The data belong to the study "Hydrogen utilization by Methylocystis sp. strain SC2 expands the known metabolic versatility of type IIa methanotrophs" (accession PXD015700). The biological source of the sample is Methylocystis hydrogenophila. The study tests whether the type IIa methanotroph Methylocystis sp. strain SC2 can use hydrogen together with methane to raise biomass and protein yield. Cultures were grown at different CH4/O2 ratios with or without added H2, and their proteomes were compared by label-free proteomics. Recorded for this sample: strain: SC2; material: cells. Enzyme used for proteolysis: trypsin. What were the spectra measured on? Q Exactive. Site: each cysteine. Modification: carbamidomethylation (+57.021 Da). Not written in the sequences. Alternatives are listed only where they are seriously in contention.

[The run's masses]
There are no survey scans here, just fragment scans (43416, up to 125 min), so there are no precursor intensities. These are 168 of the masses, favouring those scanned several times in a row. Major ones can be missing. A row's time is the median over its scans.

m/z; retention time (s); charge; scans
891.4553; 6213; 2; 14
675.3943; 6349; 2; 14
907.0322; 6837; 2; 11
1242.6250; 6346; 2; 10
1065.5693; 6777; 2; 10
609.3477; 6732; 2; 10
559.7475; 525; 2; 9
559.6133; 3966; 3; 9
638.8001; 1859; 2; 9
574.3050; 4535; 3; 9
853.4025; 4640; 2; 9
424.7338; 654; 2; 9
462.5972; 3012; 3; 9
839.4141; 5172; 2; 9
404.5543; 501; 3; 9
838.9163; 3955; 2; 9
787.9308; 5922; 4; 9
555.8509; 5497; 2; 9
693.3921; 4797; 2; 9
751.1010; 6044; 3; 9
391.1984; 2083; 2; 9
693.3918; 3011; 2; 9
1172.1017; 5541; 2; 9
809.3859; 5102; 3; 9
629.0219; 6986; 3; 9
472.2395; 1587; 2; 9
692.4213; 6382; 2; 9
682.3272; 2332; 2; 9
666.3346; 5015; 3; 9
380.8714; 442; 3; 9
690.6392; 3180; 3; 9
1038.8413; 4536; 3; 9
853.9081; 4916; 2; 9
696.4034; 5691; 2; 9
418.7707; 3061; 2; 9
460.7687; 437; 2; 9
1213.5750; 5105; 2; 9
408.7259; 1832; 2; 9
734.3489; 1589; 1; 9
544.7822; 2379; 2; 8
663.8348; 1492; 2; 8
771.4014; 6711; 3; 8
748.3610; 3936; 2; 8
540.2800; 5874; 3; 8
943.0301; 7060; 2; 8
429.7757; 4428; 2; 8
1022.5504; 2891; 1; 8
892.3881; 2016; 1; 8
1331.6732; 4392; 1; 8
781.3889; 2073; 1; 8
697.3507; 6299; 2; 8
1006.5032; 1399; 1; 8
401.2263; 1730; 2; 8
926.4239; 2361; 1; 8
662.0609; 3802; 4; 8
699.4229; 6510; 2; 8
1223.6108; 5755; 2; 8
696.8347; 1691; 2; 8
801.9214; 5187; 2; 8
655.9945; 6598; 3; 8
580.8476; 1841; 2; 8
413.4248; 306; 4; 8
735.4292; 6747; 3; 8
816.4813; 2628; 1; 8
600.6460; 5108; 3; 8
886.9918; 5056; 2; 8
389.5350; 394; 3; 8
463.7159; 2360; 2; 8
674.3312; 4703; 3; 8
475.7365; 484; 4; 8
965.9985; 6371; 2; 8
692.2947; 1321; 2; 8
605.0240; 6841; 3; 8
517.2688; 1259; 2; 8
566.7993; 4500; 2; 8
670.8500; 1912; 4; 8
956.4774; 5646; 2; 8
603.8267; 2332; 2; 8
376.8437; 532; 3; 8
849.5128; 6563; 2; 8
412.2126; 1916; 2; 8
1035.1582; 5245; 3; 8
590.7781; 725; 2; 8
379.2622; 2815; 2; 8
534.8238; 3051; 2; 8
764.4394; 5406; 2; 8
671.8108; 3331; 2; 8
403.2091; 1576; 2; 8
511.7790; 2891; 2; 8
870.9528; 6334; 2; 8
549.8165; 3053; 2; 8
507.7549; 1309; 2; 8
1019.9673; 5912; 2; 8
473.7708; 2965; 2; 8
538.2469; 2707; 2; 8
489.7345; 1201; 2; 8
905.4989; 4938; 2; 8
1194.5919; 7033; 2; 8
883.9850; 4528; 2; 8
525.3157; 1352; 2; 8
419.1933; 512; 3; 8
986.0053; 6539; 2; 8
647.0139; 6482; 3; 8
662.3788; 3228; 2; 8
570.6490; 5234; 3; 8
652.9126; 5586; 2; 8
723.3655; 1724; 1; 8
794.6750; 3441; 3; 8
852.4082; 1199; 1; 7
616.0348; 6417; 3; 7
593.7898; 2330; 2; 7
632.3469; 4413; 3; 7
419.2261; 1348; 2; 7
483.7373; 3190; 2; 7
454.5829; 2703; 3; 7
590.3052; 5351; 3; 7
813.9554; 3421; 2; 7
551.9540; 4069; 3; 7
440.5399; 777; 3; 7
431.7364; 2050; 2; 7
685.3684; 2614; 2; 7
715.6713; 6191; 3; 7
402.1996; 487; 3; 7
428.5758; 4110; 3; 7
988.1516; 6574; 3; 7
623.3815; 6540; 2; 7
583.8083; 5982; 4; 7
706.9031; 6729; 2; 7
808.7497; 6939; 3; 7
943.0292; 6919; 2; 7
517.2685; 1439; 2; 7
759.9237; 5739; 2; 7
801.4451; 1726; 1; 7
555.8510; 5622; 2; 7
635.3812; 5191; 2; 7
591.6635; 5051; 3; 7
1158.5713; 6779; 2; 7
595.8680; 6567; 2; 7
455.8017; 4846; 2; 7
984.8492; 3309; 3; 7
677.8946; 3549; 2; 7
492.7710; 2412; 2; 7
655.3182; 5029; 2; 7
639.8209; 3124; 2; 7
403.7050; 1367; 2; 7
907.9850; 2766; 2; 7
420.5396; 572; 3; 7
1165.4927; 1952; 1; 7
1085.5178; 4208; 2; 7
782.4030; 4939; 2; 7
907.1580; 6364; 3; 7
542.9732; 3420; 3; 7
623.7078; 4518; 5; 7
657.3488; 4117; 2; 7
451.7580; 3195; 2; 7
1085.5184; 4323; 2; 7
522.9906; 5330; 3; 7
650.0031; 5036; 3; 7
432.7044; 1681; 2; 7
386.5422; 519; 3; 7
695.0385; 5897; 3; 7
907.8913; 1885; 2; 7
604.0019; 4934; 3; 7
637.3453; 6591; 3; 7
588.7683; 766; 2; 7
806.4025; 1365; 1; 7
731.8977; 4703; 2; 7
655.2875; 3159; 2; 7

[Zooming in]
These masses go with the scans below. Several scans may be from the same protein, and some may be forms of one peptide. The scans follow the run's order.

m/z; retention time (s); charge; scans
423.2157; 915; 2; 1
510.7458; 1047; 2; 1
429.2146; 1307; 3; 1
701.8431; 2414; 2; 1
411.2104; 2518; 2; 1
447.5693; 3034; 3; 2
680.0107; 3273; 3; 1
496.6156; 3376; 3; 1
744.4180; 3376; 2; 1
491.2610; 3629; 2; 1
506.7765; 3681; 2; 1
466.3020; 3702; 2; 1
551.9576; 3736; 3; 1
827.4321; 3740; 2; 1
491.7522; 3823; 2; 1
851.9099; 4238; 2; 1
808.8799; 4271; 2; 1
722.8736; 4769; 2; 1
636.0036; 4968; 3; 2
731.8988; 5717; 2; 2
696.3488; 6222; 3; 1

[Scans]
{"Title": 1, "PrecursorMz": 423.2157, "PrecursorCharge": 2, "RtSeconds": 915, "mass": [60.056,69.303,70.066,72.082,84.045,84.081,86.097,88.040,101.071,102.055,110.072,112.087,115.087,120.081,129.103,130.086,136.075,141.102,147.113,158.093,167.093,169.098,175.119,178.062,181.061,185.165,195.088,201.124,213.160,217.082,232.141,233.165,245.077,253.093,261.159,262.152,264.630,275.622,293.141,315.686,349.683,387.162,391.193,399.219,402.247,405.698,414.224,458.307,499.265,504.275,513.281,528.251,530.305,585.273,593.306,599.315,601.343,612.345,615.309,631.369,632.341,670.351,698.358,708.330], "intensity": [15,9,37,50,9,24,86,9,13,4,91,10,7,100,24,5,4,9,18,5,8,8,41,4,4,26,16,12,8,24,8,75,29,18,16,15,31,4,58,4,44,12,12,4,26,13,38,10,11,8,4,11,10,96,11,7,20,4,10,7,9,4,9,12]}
Peptide call: FLGHESR
Confidence: firm
Alternatives: none
Peak identities: E-18 immonium = 84.045, L/I immonium = 86.097, E immonium = 102.055, H immonium = 110.072, R-17 immonium = 112.087, F immonium = 120.081, y_1-17 = 158.093, int GH-28 = 167.093, y_1 = 175.119, int GH = 195.088, int ES = 217.082, a_2 = 233.165, b_2 = 261.159, y_2 = 262.152, y_4(2+) = 264.630, y_5(2+) = 293.141, y_6(2+) = 349.683, y_3 = 391.193, y_4 = 528.251, y_5 = 585.273, y_6 = 698.358

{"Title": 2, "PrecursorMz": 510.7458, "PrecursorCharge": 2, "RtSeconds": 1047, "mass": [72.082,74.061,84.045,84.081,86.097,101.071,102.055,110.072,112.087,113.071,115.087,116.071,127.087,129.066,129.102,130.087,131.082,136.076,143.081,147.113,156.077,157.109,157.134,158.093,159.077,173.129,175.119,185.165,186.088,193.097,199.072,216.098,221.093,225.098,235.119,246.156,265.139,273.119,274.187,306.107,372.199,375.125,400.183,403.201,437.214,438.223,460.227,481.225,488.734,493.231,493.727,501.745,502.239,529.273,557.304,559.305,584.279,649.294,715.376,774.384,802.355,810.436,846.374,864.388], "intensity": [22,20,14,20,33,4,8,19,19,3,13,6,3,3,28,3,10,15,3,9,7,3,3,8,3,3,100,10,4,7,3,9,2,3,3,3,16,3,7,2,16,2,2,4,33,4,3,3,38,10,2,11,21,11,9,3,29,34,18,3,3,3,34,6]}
Peptide call: TNRPDFDR
Confidence: firm
Alternatives: none
Peak identities: a_1 = 74.061, R-17 immonium = 112.087, y_1-18 = 157.109, y_1-17 = 158.093, y_1 = 175.119, b_2-17 = 199.072, b_2 = 216.098, y_2-17 = 273.119, b_3 = 372.199, y_6(2+) = 403.201, y_3 = 437.214, y_7(2+) = 460.227, parent-18(2+) = 501.745, b_5 = 584.279, y_5 = 649.294, b_7 = 846.374

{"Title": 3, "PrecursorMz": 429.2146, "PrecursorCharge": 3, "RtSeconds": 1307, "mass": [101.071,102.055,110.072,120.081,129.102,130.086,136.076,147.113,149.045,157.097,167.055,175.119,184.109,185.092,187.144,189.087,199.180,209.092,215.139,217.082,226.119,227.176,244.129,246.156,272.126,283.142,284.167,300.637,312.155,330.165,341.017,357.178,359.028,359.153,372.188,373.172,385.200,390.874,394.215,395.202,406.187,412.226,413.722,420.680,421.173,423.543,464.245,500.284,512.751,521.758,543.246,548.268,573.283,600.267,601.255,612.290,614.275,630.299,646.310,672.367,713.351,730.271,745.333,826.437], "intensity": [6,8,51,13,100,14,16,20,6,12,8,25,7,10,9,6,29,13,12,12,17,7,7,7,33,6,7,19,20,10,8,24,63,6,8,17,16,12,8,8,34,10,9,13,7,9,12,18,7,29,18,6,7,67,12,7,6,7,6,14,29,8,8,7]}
Peptide call: DKDTLLGHCAR
Confidence: firm
Alternatives: none
Peak identities: H immonium = 110.072, y_1 = 175.119, int TL-28 = 187.144, int DT-28 = 189.087, int LL-28 = 199.180, int TL = 215.139, int DT = 217.082, b_2-18 = 226.119, int LL = 227.176, b_2 = 244.129, y_2 = 246.156, y_4(2+) = 272.126, y_5(2+) = 300.637, int DTL-18 = 312.155, int DTL = 330.165, y_6(2+) = 357.178, b_3 = 359.153, y_10(3+) = 390.874, y_3 = 406.187, y_7(2+) = 413.722, parent-17(3+) = 423.543, y_8(2+) = 464.245, y_9-18(2+) = 512.751, y_9(2+) = 521.758, y_4 = 543.246, b_5 = 573.283, y_5 = 600.267, y_6 = 713.351, y_7 = 826.437

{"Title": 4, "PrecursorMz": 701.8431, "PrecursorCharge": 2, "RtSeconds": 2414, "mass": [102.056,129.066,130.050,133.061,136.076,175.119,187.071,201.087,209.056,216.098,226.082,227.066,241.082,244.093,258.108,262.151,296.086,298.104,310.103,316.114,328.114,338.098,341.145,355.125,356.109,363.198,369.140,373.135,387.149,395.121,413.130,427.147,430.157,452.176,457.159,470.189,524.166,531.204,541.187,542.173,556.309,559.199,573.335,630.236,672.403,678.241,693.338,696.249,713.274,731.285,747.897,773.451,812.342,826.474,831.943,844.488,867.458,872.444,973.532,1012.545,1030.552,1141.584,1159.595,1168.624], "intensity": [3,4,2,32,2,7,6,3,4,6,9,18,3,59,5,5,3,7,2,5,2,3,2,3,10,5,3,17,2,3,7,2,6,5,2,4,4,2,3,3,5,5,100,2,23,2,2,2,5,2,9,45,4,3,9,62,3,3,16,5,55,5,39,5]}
Peptide call: DQEGEATVPLTSR
Confidence: firm
Alternatives: none
Peak identities: E immonium = 102.056, y_1 = 175.119, int EG = 187.071, int EA = 201.087, a_2 = 216.098, b_2-18 = 226.082, b_2-17 = 227.066, b_2 = 244.093, int QE = 258.108, y_2 = 262.151, int EGE-18 = 298.104, int EGE = 316.114, b_3-18 = 355.125, b_3-17 = 356.109, y_3 = 363.198, b_3 = 373.135, int EGEA = 387.149, b_4-17 = 413.130, b_4 = 430.157, a_5 = 531.204, b_5-18 = 541.187, b_5-17 = 542.173, y_5-17 = 556.309, b_5 = 559.199, y_5 = 573.335, b_6 = 630.236, y_6 = 672.403, parent-17(2+) = 693.338, b_7-18 = 713.274, b_7 = 731.285, y_7 = 773.451, b_8-18 = 812.342, y_8-18 = 826.474, y_8 = 844.488, y_9 = 973.532, y_10-18 = 1012.545, y_10 = 1030.552, y_11-18 = 1141.584, y_11 = 1159.595

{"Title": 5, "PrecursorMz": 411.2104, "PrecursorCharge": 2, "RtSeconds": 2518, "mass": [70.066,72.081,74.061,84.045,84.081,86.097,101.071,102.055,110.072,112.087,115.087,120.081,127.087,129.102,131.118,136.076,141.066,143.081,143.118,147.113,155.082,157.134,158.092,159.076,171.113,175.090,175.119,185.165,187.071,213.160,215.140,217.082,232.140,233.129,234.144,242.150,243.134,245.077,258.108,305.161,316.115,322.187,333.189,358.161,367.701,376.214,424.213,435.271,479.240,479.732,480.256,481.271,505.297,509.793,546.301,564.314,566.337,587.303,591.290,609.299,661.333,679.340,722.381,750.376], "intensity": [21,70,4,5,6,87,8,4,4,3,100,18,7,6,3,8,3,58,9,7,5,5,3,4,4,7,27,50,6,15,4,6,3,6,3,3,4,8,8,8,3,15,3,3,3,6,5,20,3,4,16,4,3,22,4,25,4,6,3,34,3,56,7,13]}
Peptide call: AADELFR
Confidence: firm
Alternatives: none
Peak identities: E-18 immonium = 84.045, L/I immonium = 86.097, E immonium = 102.055, R-17 immonium = 112.087, a_2 = 115.087, F immonium = 120.081, b_2 = 143.081, y_1-17 = 158.092, int AD-28 = 159.076, y_1 = 175.119, int AD = 187.071, int EL-28 = 215.140, int DE-28 = 217.082, int EL = 243.134, int DE = 245.077, b_3 = 258.108, y_2-17 = 305.161, int ADE = 316.115, y_2 = 322.187, int DEL = 358.161, y_3 = 435.271, y_4-18 = 546.301, y_4 = 564.314, y_5-18 = 661.333, y_5 = 679.340, y_6 = 750.376

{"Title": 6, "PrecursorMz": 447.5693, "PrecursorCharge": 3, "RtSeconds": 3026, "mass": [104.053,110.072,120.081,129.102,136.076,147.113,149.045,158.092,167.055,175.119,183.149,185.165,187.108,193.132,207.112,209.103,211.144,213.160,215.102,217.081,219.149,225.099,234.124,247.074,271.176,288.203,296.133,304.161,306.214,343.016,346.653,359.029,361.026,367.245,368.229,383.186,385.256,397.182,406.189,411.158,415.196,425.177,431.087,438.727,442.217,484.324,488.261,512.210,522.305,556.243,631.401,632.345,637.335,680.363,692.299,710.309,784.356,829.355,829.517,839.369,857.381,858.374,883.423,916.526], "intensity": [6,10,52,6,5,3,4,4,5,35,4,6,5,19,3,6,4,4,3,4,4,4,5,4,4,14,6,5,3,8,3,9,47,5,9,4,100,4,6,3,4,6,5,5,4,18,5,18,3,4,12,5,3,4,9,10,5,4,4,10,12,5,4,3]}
Peptide call: TDAHSPTFVPLR
Confidence: firm
Alternatives: none
Peak identities: H immonium = 110.072, F immonium = 120.081, y_1-17 = 158.092, y_1 = 175.119, int PL-28 = 183.149, y_3(2+) = 193.132, int AH = 209.103, int PL = 211.144, b_2 = 217.081, int HS = 225.099, y_2-17 = 271.176, y_2 = 288.203, b_6-18(2+) = 296.133, b_7-18(2+) = 346.653, y_3-18 = 367.245, y_3-17 = 368.229, y_3 = 385.256, a_4 = 397.182, b_4 = 425.177, y_4 = 484.324, b_5 = 512.210, b_7-18 = 692.299, b_7 = 710.309, b_8-18 = 839.369, b_8 = 857.381, y_8 = 916.526

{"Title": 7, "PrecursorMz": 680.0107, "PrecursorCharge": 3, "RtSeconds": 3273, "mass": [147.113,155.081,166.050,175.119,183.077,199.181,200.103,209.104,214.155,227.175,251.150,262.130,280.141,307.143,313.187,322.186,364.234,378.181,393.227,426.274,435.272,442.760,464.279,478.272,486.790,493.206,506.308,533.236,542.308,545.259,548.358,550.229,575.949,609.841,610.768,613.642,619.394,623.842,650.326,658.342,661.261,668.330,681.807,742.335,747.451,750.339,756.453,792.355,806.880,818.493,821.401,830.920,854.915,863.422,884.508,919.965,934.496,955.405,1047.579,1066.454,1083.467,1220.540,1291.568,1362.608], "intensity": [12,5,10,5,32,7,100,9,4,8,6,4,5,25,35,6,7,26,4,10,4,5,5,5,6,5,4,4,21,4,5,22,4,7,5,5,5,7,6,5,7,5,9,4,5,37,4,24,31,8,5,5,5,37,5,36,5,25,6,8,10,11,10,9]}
Peptide call: AQILLHAAHQYIEGDACK
Confidence: firm
Alternatives: none
Peak identities: y_1 = 147.113, b_2-17 = 183.077, int IL-28 = 199.181, b_2 = 200.103, int HA = 209.104, int IL = 227.175, int LH = 251.150, int HAA = 280.141, y_2 = 307.143, b_3 = 313.187, int LHA = 322.186, int LLH = 364.234, y_3 = 378.181, int LHAA = 393.227, b_4 = 426.274, int LLHA = 435.272, b_9(2+) = 478.272, y_4 = 493.206, y_9-18(2+) = 533.236, b_10(2+) = 542.308, y_5 = 550.229, y_15(3+) = 575.949, y_10(2+) = 610.768, y_16(3+) = 613.642, b_11(2+) = 623.842, y_6-18 = 661.261, y_12(2+) = 681.807, b_7 = 747.451, y_13(2+) = 750.339, y_7 = 792.355, y_14(2+) = 806.880, b_8 = 818.493, b_15(2+) = 830.920, y_15-17(2+) = 854.915, y_15(2+) = 863.422, y_16(2+) = 919.965, y_9-17 = 1066.454, y_9 = 1083.467, y_10 = 1220.540, y_11 = 1291.568, y_12 = 1362.608

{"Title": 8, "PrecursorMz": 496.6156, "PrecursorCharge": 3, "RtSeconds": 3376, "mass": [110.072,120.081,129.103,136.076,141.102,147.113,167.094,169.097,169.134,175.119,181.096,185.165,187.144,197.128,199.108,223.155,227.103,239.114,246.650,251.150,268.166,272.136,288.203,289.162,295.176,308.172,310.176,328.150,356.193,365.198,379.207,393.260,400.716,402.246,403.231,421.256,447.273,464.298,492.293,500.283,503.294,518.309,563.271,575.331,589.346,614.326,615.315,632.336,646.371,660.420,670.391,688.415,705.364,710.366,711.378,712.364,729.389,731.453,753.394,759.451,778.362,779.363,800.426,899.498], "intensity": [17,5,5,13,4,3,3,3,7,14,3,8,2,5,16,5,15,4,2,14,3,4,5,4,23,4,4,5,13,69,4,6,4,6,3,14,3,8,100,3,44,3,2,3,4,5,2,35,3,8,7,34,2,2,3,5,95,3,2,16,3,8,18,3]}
Peptide call: HLGIAPVAPETLNR
Confidence: firm
Alternatives: none
Peak identities: H immonium = 110.072, int AP-28 = 141.102, int AP = 169.097, int PV-28 = 169.134, y_1 = 175.119, int PV = 197.128, int PE-28 = 199.108, a_2 = 223.155, int PE = 227.103, b_5(2+) = 246.650, b_2 = 251.150, int APV = 268.166, y_2-17 = 272.136, y_2 = 289.162, b_6(2+) = 295.176, b_3 = 308.172, int PET = 328.150, y_6-18(2+) = 356.193, y_6(2+) = 365.198, a_4 = 393.260, y_7(2+) = 400.716, y_3 = 402.246, b_4 = 421.256, a_5 = 464.298, b_5 = 492.293, y_4 = 503.294, b_6 = 589.346, y_5-18 = 614.326, y_5-17 = 615.315, y_5 = 632.336, a_7 = 660.420, b_7 = 688.415, y_6-18 = 711.378, y_6-17 = 712.364, y_6 = 729.389, a_8 = 731.453, b_8 = 759.451, y_7 = 800.426, y_8 = 899.498

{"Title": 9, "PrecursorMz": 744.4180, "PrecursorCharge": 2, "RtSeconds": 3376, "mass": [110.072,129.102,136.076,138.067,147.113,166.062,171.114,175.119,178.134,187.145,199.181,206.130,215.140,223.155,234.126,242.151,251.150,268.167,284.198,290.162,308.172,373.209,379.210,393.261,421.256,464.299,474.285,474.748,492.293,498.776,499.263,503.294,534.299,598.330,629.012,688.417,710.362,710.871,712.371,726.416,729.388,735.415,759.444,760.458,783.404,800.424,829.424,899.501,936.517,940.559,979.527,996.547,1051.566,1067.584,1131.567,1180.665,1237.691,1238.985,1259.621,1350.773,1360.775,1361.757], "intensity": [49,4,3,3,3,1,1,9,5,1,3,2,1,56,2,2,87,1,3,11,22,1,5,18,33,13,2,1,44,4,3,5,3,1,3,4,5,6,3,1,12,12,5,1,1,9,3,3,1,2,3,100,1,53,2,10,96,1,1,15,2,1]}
Same neutral mass as scan 8, in a different charge state and at about the same time. The peaks in common include scan 8's b_5, b_7, b_8, y_1, y_4, y_6, y_7 and y_8.
Peptide call: HLGIAPVAPETLNR
Confidence: firm
Alternatives: none
Peak identities: H immonium = 110.072, int LG = 171.114, y_1 = 175.119, int TL-28 = 187.145, int TL = 215.140, a_2 = 223.155, int GIA = 242.151, b_2 = 251.150, int APV = 268.167, int LGI = 284.198, b_3-18 = 290.162, b_3 = 308.172, a_4 = 393.261, b_4 = 421.256, a_5 = 464.299, b_5-18 = 474.285, b_5 = 492.293, y_9(2+) = 498.776, y_4 = 503.294, y_10(2+) = 534.299, b_7 = 688.417, y_6 = 729.388, parent-18(2+) = 735.415, b_8 = 759.444, y_7-17 = 783.404, y_7 = 800.424, y_8 = 899.501, y_9-17 = 979.527, y_9 = 996.547, y_10 = 1067.584, y_11 = 1180.665, y_12 = 1237.691, y_13 = 1350.773

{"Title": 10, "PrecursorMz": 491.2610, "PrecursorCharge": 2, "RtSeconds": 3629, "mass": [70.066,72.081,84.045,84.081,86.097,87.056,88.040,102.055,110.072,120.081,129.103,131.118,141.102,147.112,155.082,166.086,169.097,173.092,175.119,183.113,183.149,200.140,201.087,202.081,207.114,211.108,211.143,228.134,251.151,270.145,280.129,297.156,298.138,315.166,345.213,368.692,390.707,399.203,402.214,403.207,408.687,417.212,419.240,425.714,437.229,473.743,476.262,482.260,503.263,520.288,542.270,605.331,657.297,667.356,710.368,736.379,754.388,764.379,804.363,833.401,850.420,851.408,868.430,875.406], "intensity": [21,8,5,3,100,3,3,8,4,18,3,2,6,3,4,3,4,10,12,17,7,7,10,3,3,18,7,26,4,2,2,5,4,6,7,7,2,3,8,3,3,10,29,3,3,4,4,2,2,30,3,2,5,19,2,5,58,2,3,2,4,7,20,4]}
Peptide call: LNSFTPFR
Confidence: firm
Alternatives: none
Peak identities: P immonium = 70.066, L/I immonium = 86.097, N immonium = 87.056, F immonium = 120.081, y_1 = 175.119, a_2 = 200.140, int NS = 202.081, b_2-17 = 211.108, b_2 = 228.134, b_3-18 = 297.156, b_3-17 = 298.138, b_3 = 315.166, y_6-18(2+) = 368.692, y_3-17 = 402.214, y_3 = 419.240, y_7-18(2+) = 425.714, parent-18(2+) = 482.260, y_4-17 = 503.263, y_4 = 520.288, y_5 = 667.356, y_6-18 = 736.379, y_6 = 754.388, y_7-18 = 850.420, y_7-17 = 851.408, y_7 = 868.430
Likely also present: AEAPLIAFDETHR (3+), giving b_2 = 201.087, y_4 = 542.270, y_5 = 657.297, y_6 = 804.363, y_7 = 875.406

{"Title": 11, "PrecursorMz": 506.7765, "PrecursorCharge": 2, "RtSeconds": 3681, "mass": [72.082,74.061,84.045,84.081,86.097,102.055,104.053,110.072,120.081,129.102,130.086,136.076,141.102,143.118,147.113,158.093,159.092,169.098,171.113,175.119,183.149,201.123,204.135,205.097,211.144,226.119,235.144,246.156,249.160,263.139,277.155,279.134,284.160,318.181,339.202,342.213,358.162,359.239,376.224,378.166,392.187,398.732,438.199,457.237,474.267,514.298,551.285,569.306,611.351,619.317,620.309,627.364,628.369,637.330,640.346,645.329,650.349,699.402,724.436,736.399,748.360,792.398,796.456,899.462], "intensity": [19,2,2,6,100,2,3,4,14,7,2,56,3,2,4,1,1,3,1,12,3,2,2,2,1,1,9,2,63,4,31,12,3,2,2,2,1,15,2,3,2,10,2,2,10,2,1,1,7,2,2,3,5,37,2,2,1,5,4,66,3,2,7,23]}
Peptide call: IYVYDLAR
Confidence: firm
Alternatives: none
Peak identities: V immonium = 72.082, L/I immonium = 86.097, Y immonium = 136.076, y_1-17 = 158.093, y_1 = 175.119, int YV-28 = 235.144, y_2 = 246.156, a_2 = 249.160, int YV = 263.139, b_2 = 277.155, y_3-17 = 342.213, y_3 = 359.239, b_3 = 376.224, int VYD = 378.166, y_4-17 = 457.237, y_4 = 474.267, y_5-18 = 619.317, y_5-17 = 620.309, y_5 = 637.330, y_6 = 736.399, y_7 = 899.462

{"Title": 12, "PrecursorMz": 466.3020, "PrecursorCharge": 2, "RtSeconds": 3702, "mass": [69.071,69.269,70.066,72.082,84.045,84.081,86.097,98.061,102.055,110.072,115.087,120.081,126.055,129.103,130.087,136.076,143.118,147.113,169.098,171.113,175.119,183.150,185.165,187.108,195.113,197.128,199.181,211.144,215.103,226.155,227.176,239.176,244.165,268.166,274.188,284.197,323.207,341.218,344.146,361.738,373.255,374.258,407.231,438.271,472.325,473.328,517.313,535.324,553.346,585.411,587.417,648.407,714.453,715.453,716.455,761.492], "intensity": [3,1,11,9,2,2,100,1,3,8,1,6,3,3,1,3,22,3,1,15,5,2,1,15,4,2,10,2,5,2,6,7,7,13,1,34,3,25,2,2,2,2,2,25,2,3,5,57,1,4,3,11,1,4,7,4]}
Peptide call: GLILPPPPK
Confidence: firm
Alternatives: none
Peak identities: P immonium = 70.066, K-17 immonium = 84.081, L/I immonium = 86.097, y_1-18 = 129.103, y_1-17 = 130.087, a_2 = 143.118, y_1 = 147.113, b_2 = 171.113, int LP-28 = 183.150, int PP = 195.113, int LI-28 = 199.181, int LP = 211.144, y_2-18 = 226.155, int LI = 227.176, y_2 = 244.165, y_5(2+) = 268.166, b_3 = 284.197, y_3-18 = 323.207, y_3 = 341.218, y_4 = 438.271, y_5 = 535.324, y_6 = 648.407, y_7 = 761.492

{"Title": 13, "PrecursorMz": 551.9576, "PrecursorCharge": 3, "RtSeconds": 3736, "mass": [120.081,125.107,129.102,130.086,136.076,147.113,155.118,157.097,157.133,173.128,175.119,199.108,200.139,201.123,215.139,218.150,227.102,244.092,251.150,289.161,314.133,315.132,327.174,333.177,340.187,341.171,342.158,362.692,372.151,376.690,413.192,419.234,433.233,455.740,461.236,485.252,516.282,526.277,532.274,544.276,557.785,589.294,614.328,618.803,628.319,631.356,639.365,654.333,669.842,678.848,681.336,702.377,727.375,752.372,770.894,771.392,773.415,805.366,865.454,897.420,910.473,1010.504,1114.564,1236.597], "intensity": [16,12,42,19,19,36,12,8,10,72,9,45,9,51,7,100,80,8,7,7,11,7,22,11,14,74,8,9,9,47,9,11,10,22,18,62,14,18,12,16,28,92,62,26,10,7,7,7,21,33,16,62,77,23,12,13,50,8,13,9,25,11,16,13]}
Peptide call: LSPEIGFHAIGAGADAK
Confidence: firm
Alternatives: none
Peak identities: F immonium = 120.081, y_1-18 = 129.102, y_1-17 = 130.086, y_1 = 147.113, a_2 = 173.128, int PE-28 = 199.108, y_2-18 = 200.139, b_2 = 201.123, y_2 = 218.150, int PE = 227.102, int GAD = 244.092, int SPE = 314.133, int AGAD = 315.132, y_3 = 333.177, int PEI = 340.187, int GFH = 342.158, int GFHA = 413.192, y_10(2+) = 455.740, y_5 = 461.236, y_15(3+) = 485.252, y_6 = 532.274, int PEIGF = 544.276, y_12(2+) = 557.785, y_7 = 589.294, y_13(2+) = 614.328, y_14-18(2+) = 669.842, y_14(2+) = 678.848, int PEIGFH = 681.336, y_8 = 702.377, y_15(2+) = 727.375, y_16(2+) = 770.894, y_16(2+) isotope = 771.392, y_9 = 773.415, y_10 = 910.473, y_12 = 1114.564

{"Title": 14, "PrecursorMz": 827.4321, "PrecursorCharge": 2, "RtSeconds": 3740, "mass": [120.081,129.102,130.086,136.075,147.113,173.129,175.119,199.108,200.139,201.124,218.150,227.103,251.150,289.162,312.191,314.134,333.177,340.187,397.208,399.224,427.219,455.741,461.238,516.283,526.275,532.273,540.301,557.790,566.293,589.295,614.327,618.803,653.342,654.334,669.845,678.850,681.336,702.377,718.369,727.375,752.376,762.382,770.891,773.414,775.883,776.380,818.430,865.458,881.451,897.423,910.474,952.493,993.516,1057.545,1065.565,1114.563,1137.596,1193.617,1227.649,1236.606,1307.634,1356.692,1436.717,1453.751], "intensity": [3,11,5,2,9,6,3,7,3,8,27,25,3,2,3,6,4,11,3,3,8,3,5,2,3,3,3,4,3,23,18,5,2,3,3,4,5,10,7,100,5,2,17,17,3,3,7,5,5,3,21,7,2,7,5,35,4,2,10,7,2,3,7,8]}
The same neutral mass as scan 13, at another charge and at about the same time. Shared peaks include that scan's y_10, y_10(2+), y_12, y_12(2+), y_13(2+), y_14(2+), y_15(2+) and y_16(2+).
Peptide call: LSPEIGFHAIGAGADAK
Confidence: firm
Alternatives: none
Peak identities: F immonium = 120.081, y_1-18 = 129.102, y_1-17 = 130.086, y_1 = 147.113, a_2 = 173.129, int PE-28 = 199.108, y_2-18 = 200.139, b_2 = 201.124, y_2 = 218.150, int PE = 227.103, int SPE = 314.134, y_3 = 333.177, int PEI = 340.187, int PEIG = 397.208, a_4 = 399.224, b_4 = 427.219, y_10(2+) = 455.741, y_5 = 461.238, y_6 = 532.273, b_5 = 540.301, y_12(2+) = 557.790, y_7 = 589.295, y_13(2+) = 614.327, y_14-18(2+) = 669.845, y_14(2+) = 678.850, int PEIGFH = 681.336, y_8 = 702.377, y_15-18(2+) = 718.369, y_15(2+) = 727.375, y_16-17(2+) = 762.382, y_16(2+) = 770.891, y_9 = 773.414, parent-18(2+) = 818.430, b_8 = 881.451, y_10 = 910.474, b_9 = 952.493, y_11 = 1057.545, b_10 = 1065.565, y_12 = 1114.563, y_13 = 1227.649, y_14 = 1356.692, b_15 = 1436.717, y_15 = 1453.751

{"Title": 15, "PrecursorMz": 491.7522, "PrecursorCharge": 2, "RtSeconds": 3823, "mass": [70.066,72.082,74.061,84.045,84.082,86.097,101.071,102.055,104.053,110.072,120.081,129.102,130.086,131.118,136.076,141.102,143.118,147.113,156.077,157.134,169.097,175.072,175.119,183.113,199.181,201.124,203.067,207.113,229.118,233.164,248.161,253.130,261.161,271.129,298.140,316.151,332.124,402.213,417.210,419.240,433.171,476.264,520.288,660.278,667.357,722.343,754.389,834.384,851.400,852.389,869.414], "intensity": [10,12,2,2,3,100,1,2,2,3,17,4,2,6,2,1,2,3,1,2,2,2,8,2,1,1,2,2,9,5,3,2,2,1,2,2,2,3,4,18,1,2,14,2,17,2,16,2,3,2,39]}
Against scan 10, the neutral mass is about 0.98 Da heavier. Shared peaks include that scan's y_1, y_3, y_4, y_5 and y_6. Moved by the same mass: scan 10's b_2 to 229.118, b_3 to 316.151, y_7 to 869.414.
Peptide call: LN[Deamidated]SFTPFR
Confidence: firm
Alternatives: none
Peak identities: P immonium = 70.066, T immonium = 74.061, L/I immonium = 86.097, F immonium = 120.081, int N[Deamidated]S-28 = 175.072, y_1 = 175.119, a_2 = 201.124, int N[Deamidated]S = 203.067, b_2 = 229.118, b_3-18 = 298.140, b_3 = 316.151, y_3-17 = 402.213, y_3 = 419.240, y_4 = 520.288, y_5 = 667.357, y_6 = 754.389, y_7-18 = 851.400, y_7-17 = 852.389, y_7 = 869.414

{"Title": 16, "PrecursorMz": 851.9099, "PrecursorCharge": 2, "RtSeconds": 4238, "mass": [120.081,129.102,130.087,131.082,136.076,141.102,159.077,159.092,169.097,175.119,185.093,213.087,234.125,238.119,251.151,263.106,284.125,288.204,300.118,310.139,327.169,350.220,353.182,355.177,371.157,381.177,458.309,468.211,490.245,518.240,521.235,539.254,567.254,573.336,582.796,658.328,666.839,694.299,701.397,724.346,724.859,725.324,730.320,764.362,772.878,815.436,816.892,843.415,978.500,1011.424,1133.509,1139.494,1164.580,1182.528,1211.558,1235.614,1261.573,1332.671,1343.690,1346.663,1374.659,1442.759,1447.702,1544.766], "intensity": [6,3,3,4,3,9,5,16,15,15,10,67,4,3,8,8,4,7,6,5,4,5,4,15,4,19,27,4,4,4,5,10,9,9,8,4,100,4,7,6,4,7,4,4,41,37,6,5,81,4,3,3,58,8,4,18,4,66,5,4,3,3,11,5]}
Peptide call: ASPDPAWYNQDGLIR
Confidence: firm
Alternatives: none
Peak identities: a_2 = 131.082, Y immonium = 136.076, int PA-28 = 141.102, b_2 = 159.077, W immonium = 159.092, int PA = 169.097, y_1 = 175.119, int SP = 185.093, int PD = 213.087, b_3-18 = 238.119, int DPA = 284.125, y_2 = 288.204, int SPD = 300.118, int PDP = 310.139, int PAW = 355.177, b_4 = 371.157, int PDPA = 381.177, y_4 = 458.309, b_5 = 468.211, int PAWY = 518.240, b_6-18 = 521.235, b_6 = 539.254, int PDPAW = 567.254, y_5 = 573.336, y_9(2+) = 582.796, y_11-17(2+) = 658.328, y_11(2+) = 666.839, y_6 = 701.397, y_12(2+) = 724.346, b_7 = 725.324, int PDPAWY = 730.320, y_13-17(2+) = 764.362, y_13(2+) = 772.878, y_7 = 815.436, y_8 = 978.500, y_9 = 1164.580, y_10 = 1235.614, y_11 = 1332.671, y_12 = 1447.702, y_13 = 1544.766

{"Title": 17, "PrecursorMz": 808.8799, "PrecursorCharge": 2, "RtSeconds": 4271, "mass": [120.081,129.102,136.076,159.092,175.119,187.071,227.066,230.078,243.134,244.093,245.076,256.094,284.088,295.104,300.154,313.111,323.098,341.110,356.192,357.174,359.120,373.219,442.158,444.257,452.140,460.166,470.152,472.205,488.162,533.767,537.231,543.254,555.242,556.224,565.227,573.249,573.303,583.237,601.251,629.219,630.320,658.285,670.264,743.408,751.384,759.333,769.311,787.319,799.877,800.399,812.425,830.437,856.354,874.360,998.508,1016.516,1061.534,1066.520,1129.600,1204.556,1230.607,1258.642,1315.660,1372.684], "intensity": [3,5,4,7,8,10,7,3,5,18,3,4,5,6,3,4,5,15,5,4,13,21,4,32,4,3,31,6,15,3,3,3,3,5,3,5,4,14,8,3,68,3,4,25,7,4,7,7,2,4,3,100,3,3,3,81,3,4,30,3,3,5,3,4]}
Peptide call: EDGGELWSIGEAPTR
Confidence: firm
Alternatives: none
Peak identities: W immonium = 159.092, y_1 = 175.119, int GE = 187.071, b_2-18 = 227.066, int DGG = 230.078, int EL = 243.134, int GGE = 244.093, b_2 = 245.076, b_3-18 = 284.088, int GEL = 300.154, b_4-18 = 341.110, y_3-17 = 356.192, int GGEL = 357.174, b_4 = 359.120, y_3 = 373.219, y_4 = 444.257, a_5 = 460.166, b_5-18 = 470.152, b_5 = 488.162, a_6 = 573.249, y_5 = 573.303, b_6-18 = 583.237, b_6 = 601.251, y_6 = 630.320, y_7 = 743.408, a_7 = 759.333, b_7-18 = 769.311, b_7 = 787.319, parent-18(2+) = 799.877, y_8-18 = 812.425, y_8 = 830.437, b_8-18 = 856.354, b_8 = 874.360, y_9-18 = 998.508, y_9 = 1016.516, y_10 = 1129.600, y_11 = 1258.642, y_12 = 1315.660, y_13 = 1372.684

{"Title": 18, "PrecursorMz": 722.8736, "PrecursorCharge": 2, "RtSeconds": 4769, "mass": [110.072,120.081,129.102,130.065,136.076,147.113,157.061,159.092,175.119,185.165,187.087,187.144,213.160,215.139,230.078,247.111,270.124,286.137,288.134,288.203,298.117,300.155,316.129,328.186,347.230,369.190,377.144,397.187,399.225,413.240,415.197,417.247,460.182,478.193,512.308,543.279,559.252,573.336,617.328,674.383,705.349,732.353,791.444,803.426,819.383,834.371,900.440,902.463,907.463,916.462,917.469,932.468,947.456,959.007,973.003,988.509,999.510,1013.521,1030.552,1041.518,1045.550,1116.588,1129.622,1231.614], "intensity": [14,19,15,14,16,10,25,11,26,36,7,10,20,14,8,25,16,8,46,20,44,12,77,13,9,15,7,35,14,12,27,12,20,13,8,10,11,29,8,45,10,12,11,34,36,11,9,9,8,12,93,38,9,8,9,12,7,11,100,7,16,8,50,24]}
Peptide call: EWVLNETGVELR
Confidence: firm
Alternatives: none
Peak identities: W immonium = 159.092, y_1 = 175.119, int VL-28 = 185.165, int VL = 213.160, a_2 = 288.134, y_2 = 288.203, b_2-18 = 298.117, b_2 = 316.129, b_3-18 = 397.187, int GVEL = 399.225, b_3 = 415.197, y_3 = 417.247, y_5 = 573.336, y_6 = 674.383, y_7 = 803.426, y_8-17 = 900.440, y_8 = 917.469, y_9-17 = 1013.521, y_9 = 1030.552, y_10 = 1129.622

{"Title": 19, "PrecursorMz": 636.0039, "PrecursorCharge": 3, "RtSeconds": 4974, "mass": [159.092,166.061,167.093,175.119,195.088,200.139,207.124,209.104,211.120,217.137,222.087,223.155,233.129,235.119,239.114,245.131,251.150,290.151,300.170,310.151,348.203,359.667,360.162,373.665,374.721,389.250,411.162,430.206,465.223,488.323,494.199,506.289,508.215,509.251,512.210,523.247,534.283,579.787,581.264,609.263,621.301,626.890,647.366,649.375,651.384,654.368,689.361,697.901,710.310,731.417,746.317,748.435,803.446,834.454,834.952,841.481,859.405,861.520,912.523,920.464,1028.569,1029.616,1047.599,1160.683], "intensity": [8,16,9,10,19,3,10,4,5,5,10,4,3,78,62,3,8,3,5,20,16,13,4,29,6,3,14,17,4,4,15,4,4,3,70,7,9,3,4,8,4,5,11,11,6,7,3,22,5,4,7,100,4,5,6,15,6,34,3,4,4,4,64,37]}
Peptide call: THASDPHLWLPYVTVR[Methyl]
Confidence: tentative
Alternatives: none
Peak identities: W immonium = 159.092, int PH-28 = 207.124, int HA = 209.104, a_2 = 211.120, int HL-28 = 223.155, int PH = 235.119, b_2 = 239.114, int HL = 251.150, int LW = 300.170, b_3 = 310.151, int PHL = 348.203, b_7(2+) = 373.665, y_6(2+) = 374.721, y_3 = 389.250, int HASD = 411.162, b_8(2+) = 430.206, y_4 = 488.323, b_5-18 = 494.199, b_5 = 512.210, b_9(2+) = 523.247, int PHLW = 534.283, b_10(2+) = 579.787, a_6 = 581.264, b_6 = 609.263, int PHLWL = 647.366, y_10(2+) = 649.375, y_5 = 651.384, y_11(2+) = 697.901, b_7 = 746.317, y_6 = 748.435, y_14(2+) = 834.454, y_14(2+) isotope = 834.952, b_8 = 859.405, y_7 = 861.520, y_8 = 1047.599, y_9 = 1160.683

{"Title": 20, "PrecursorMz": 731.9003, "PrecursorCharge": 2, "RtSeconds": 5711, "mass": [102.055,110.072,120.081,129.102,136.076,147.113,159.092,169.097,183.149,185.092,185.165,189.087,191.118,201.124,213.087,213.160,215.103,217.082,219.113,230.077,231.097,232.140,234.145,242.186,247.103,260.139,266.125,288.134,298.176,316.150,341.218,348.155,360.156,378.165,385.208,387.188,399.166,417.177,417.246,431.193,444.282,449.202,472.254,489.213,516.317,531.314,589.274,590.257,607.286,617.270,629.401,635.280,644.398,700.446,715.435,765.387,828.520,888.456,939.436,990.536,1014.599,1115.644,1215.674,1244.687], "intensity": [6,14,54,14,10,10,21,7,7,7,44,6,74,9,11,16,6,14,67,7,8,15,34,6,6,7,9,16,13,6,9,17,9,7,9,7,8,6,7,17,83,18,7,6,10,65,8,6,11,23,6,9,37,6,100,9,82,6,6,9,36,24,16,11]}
Peptide call: AFETWIAISPISK
Confidence: tentative
Alternatives: AFETWIAISPLSK, speculative
These differ only by I and L, which have the same mass.
Peak identities (best match): E immonium = 102.055, F immonium = 120.081, y_1-18 = 129.102, y_1 = 147.113, W immonium = 159.092, int SP = 185.092, a_2 = 191.118, int IS = 201.124, int ET-18 = 213.087, b_2 = 219.113, int ET = 231.097, y_2 = 234.145, int TW-28 = 260.139, int TW = 288.134, int ISP = 298.176, b_3 = 348.155, int FET-18 = 360.156, int FET = 378.165, int SPIS = 385.208, int ETW-18 = 399.166, int ETW = 417.177, b_4-18 = 431.193, y_4 = 444.282, b_4 = 449.202, int TWIA = 472.254, y_5 = 531.314, a_5 = 607.286, b_5-18 = 617.270, b_5 = 635.280, y_6 = 644.398, y_7 = 715.435, y_8 = 828.520, y_9 = 1014.599, y_10 = 1115.644, y_11 = 1244.687

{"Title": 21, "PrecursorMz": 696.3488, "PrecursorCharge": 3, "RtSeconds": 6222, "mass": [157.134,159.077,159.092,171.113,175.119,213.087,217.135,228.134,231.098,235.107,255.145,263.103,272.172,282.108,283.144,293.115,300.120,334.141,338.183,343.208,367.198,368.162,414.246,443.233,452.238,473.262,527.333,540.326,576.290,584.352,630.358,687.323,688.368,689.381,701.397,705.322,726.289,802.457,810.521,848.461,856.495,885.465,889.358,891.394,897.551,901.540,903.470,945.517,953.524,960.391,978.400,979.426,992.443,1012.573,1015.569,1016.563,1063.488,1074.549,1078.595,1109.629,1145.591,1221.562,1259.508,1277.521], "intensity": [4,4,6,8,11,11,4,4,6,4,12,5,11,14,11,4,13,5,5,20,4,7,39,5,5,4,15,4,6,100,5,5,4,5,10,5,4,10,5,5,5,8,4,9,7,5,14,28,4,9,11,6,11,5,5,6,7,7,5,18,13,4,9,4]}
Peptide call: FYGMGSTYAPDSLLGLAAPR
Confidence: firm
Alternatives: none
Peak identities: int LG = 171.113, y_1 = 175.119, int PD = 213.087, int YA = 235.107, y_2-17 = 255.145, y_2 = 272.172, int PDS-18 = 282.108, a_2 = 283.144, int PDS = 300.120, y_3 = 343.208, b_3 = 368.162, y_4 = 414.246, y_5 = 527.333, y_6 = 584.352, b_7-18 = 726.289, y_8 = 810.521, b_8-18 = 889.358, y_9 = 897.551, b_9-18 = 960.391, b_9 = 978.400, y_10 = 1012.573, y_11 = 1109.629, b_12-18 = 1259.508, b_12 = 1277.521

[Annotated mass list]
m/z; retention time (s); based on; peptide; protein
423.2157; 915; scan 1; FLGHESR; Glycosyl transferase family 36 (A0A3G8M6X2)
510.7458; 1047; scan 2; TNRPDFDR; Glycosyl transferase family 36 (A0A3G8M6X2)
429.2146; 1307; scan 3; DKDTLLGHCAR; Glycosyl transferase family 36 (A0A3G8M6X2)
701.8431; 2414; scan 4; DQEGEATVPLTSR; Glycosyl transferase family 36 (A0A3G8M6X2)
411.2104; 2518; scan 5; AADELFR; Glycosyl transferase family 36 (A0A3G8M6X2)
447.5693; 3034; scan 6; TDAHSPTFVPLR; Glycosyl transferase family 36 (A0A3G8M6X2)
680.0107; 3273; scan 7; AQILLHAAHQYIEGDACK; Glycosyl transferase family 36 (A0A3G8M6X2)
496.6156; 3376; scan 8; HLGIAPVAPETLNR; Glycosyl transferase family 36 (A0A3G8M6X2)
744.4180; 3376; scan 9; HLGIAPVAPETLNR; Glycosyl transferase family 36 (A0A3G8M6X2)
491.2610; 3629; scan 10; LNSFTPFR; Glycosyl transferase family 36 (A0A3G8M6X2)
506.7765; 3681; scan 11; IYVYDLAR; Glycosyl transferase family 36 (A0A3G8M6X2)
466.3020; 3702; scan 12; GLILPPPPK; Glycosyl transferase family 36 (A0A3G8M6X2)
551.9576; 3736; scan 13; LSPEIGFHAIGAGADAK; Glycosyl transferase family 36 (A0A3G8M6X2)
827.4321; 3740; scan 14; LSPEIGFHAIGAGADAK; Glycosyl transferase family 36 (A0A3G8M6X2)
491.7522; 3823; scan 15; LN[Deamidated]SFTPFR; Glycosyl transferase family 36 (A0A3G8M6X2)
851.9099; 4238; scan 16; ASPDPAWYNQDGLIR; Glycosyl transferase family 36 (A0A3G8M6X2)
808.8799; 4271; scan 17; EDGGELWSIGEAPTR; Glycosyl transferase family 36 (A0A3G8M6X2)
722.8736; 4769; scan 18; EWVLNETGVELR; Glycosyl transferase family 36 (A0A3G8M6X2)
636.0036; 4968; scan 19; THASDPHLWLPYVTVR[Methyl] (only a guess); Glycosyl transferase family 36 (A0A3G8M6X2), if the peptide is right
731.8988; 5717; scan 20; AFETWIAISPISK (I or L uncertain); Glycosyl transferase family 36 (A0A3G8M6X2)
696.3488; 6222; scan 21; FYGMGSTYAPDSLLGLAAPR; Glycosyl transferase family 36 (A0A3G8M6X2)

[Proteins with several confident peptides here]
- Scans 1, 2, 3, 4, 5, 6, 7, 8, 9, 10, 11, 12, 13, 14, 15, 16, 17, 18, 20 and 21: 17 peptides of Glycosyl transferase family 36 (EHO51_07350, A0A3G8M6X2, Methylocystis rosea). These scans cover residues 566-580, 801-815, 878-889, 928-944, 957-976, 1027-1040, 1047-1055, 1107-1114, 1127-1146, 1265-1271, 1360-1367, 1417-1434, 1491-1514, 1709-1715 and 1717-1729 of its 1823 residues. Scan 19 may belong here too.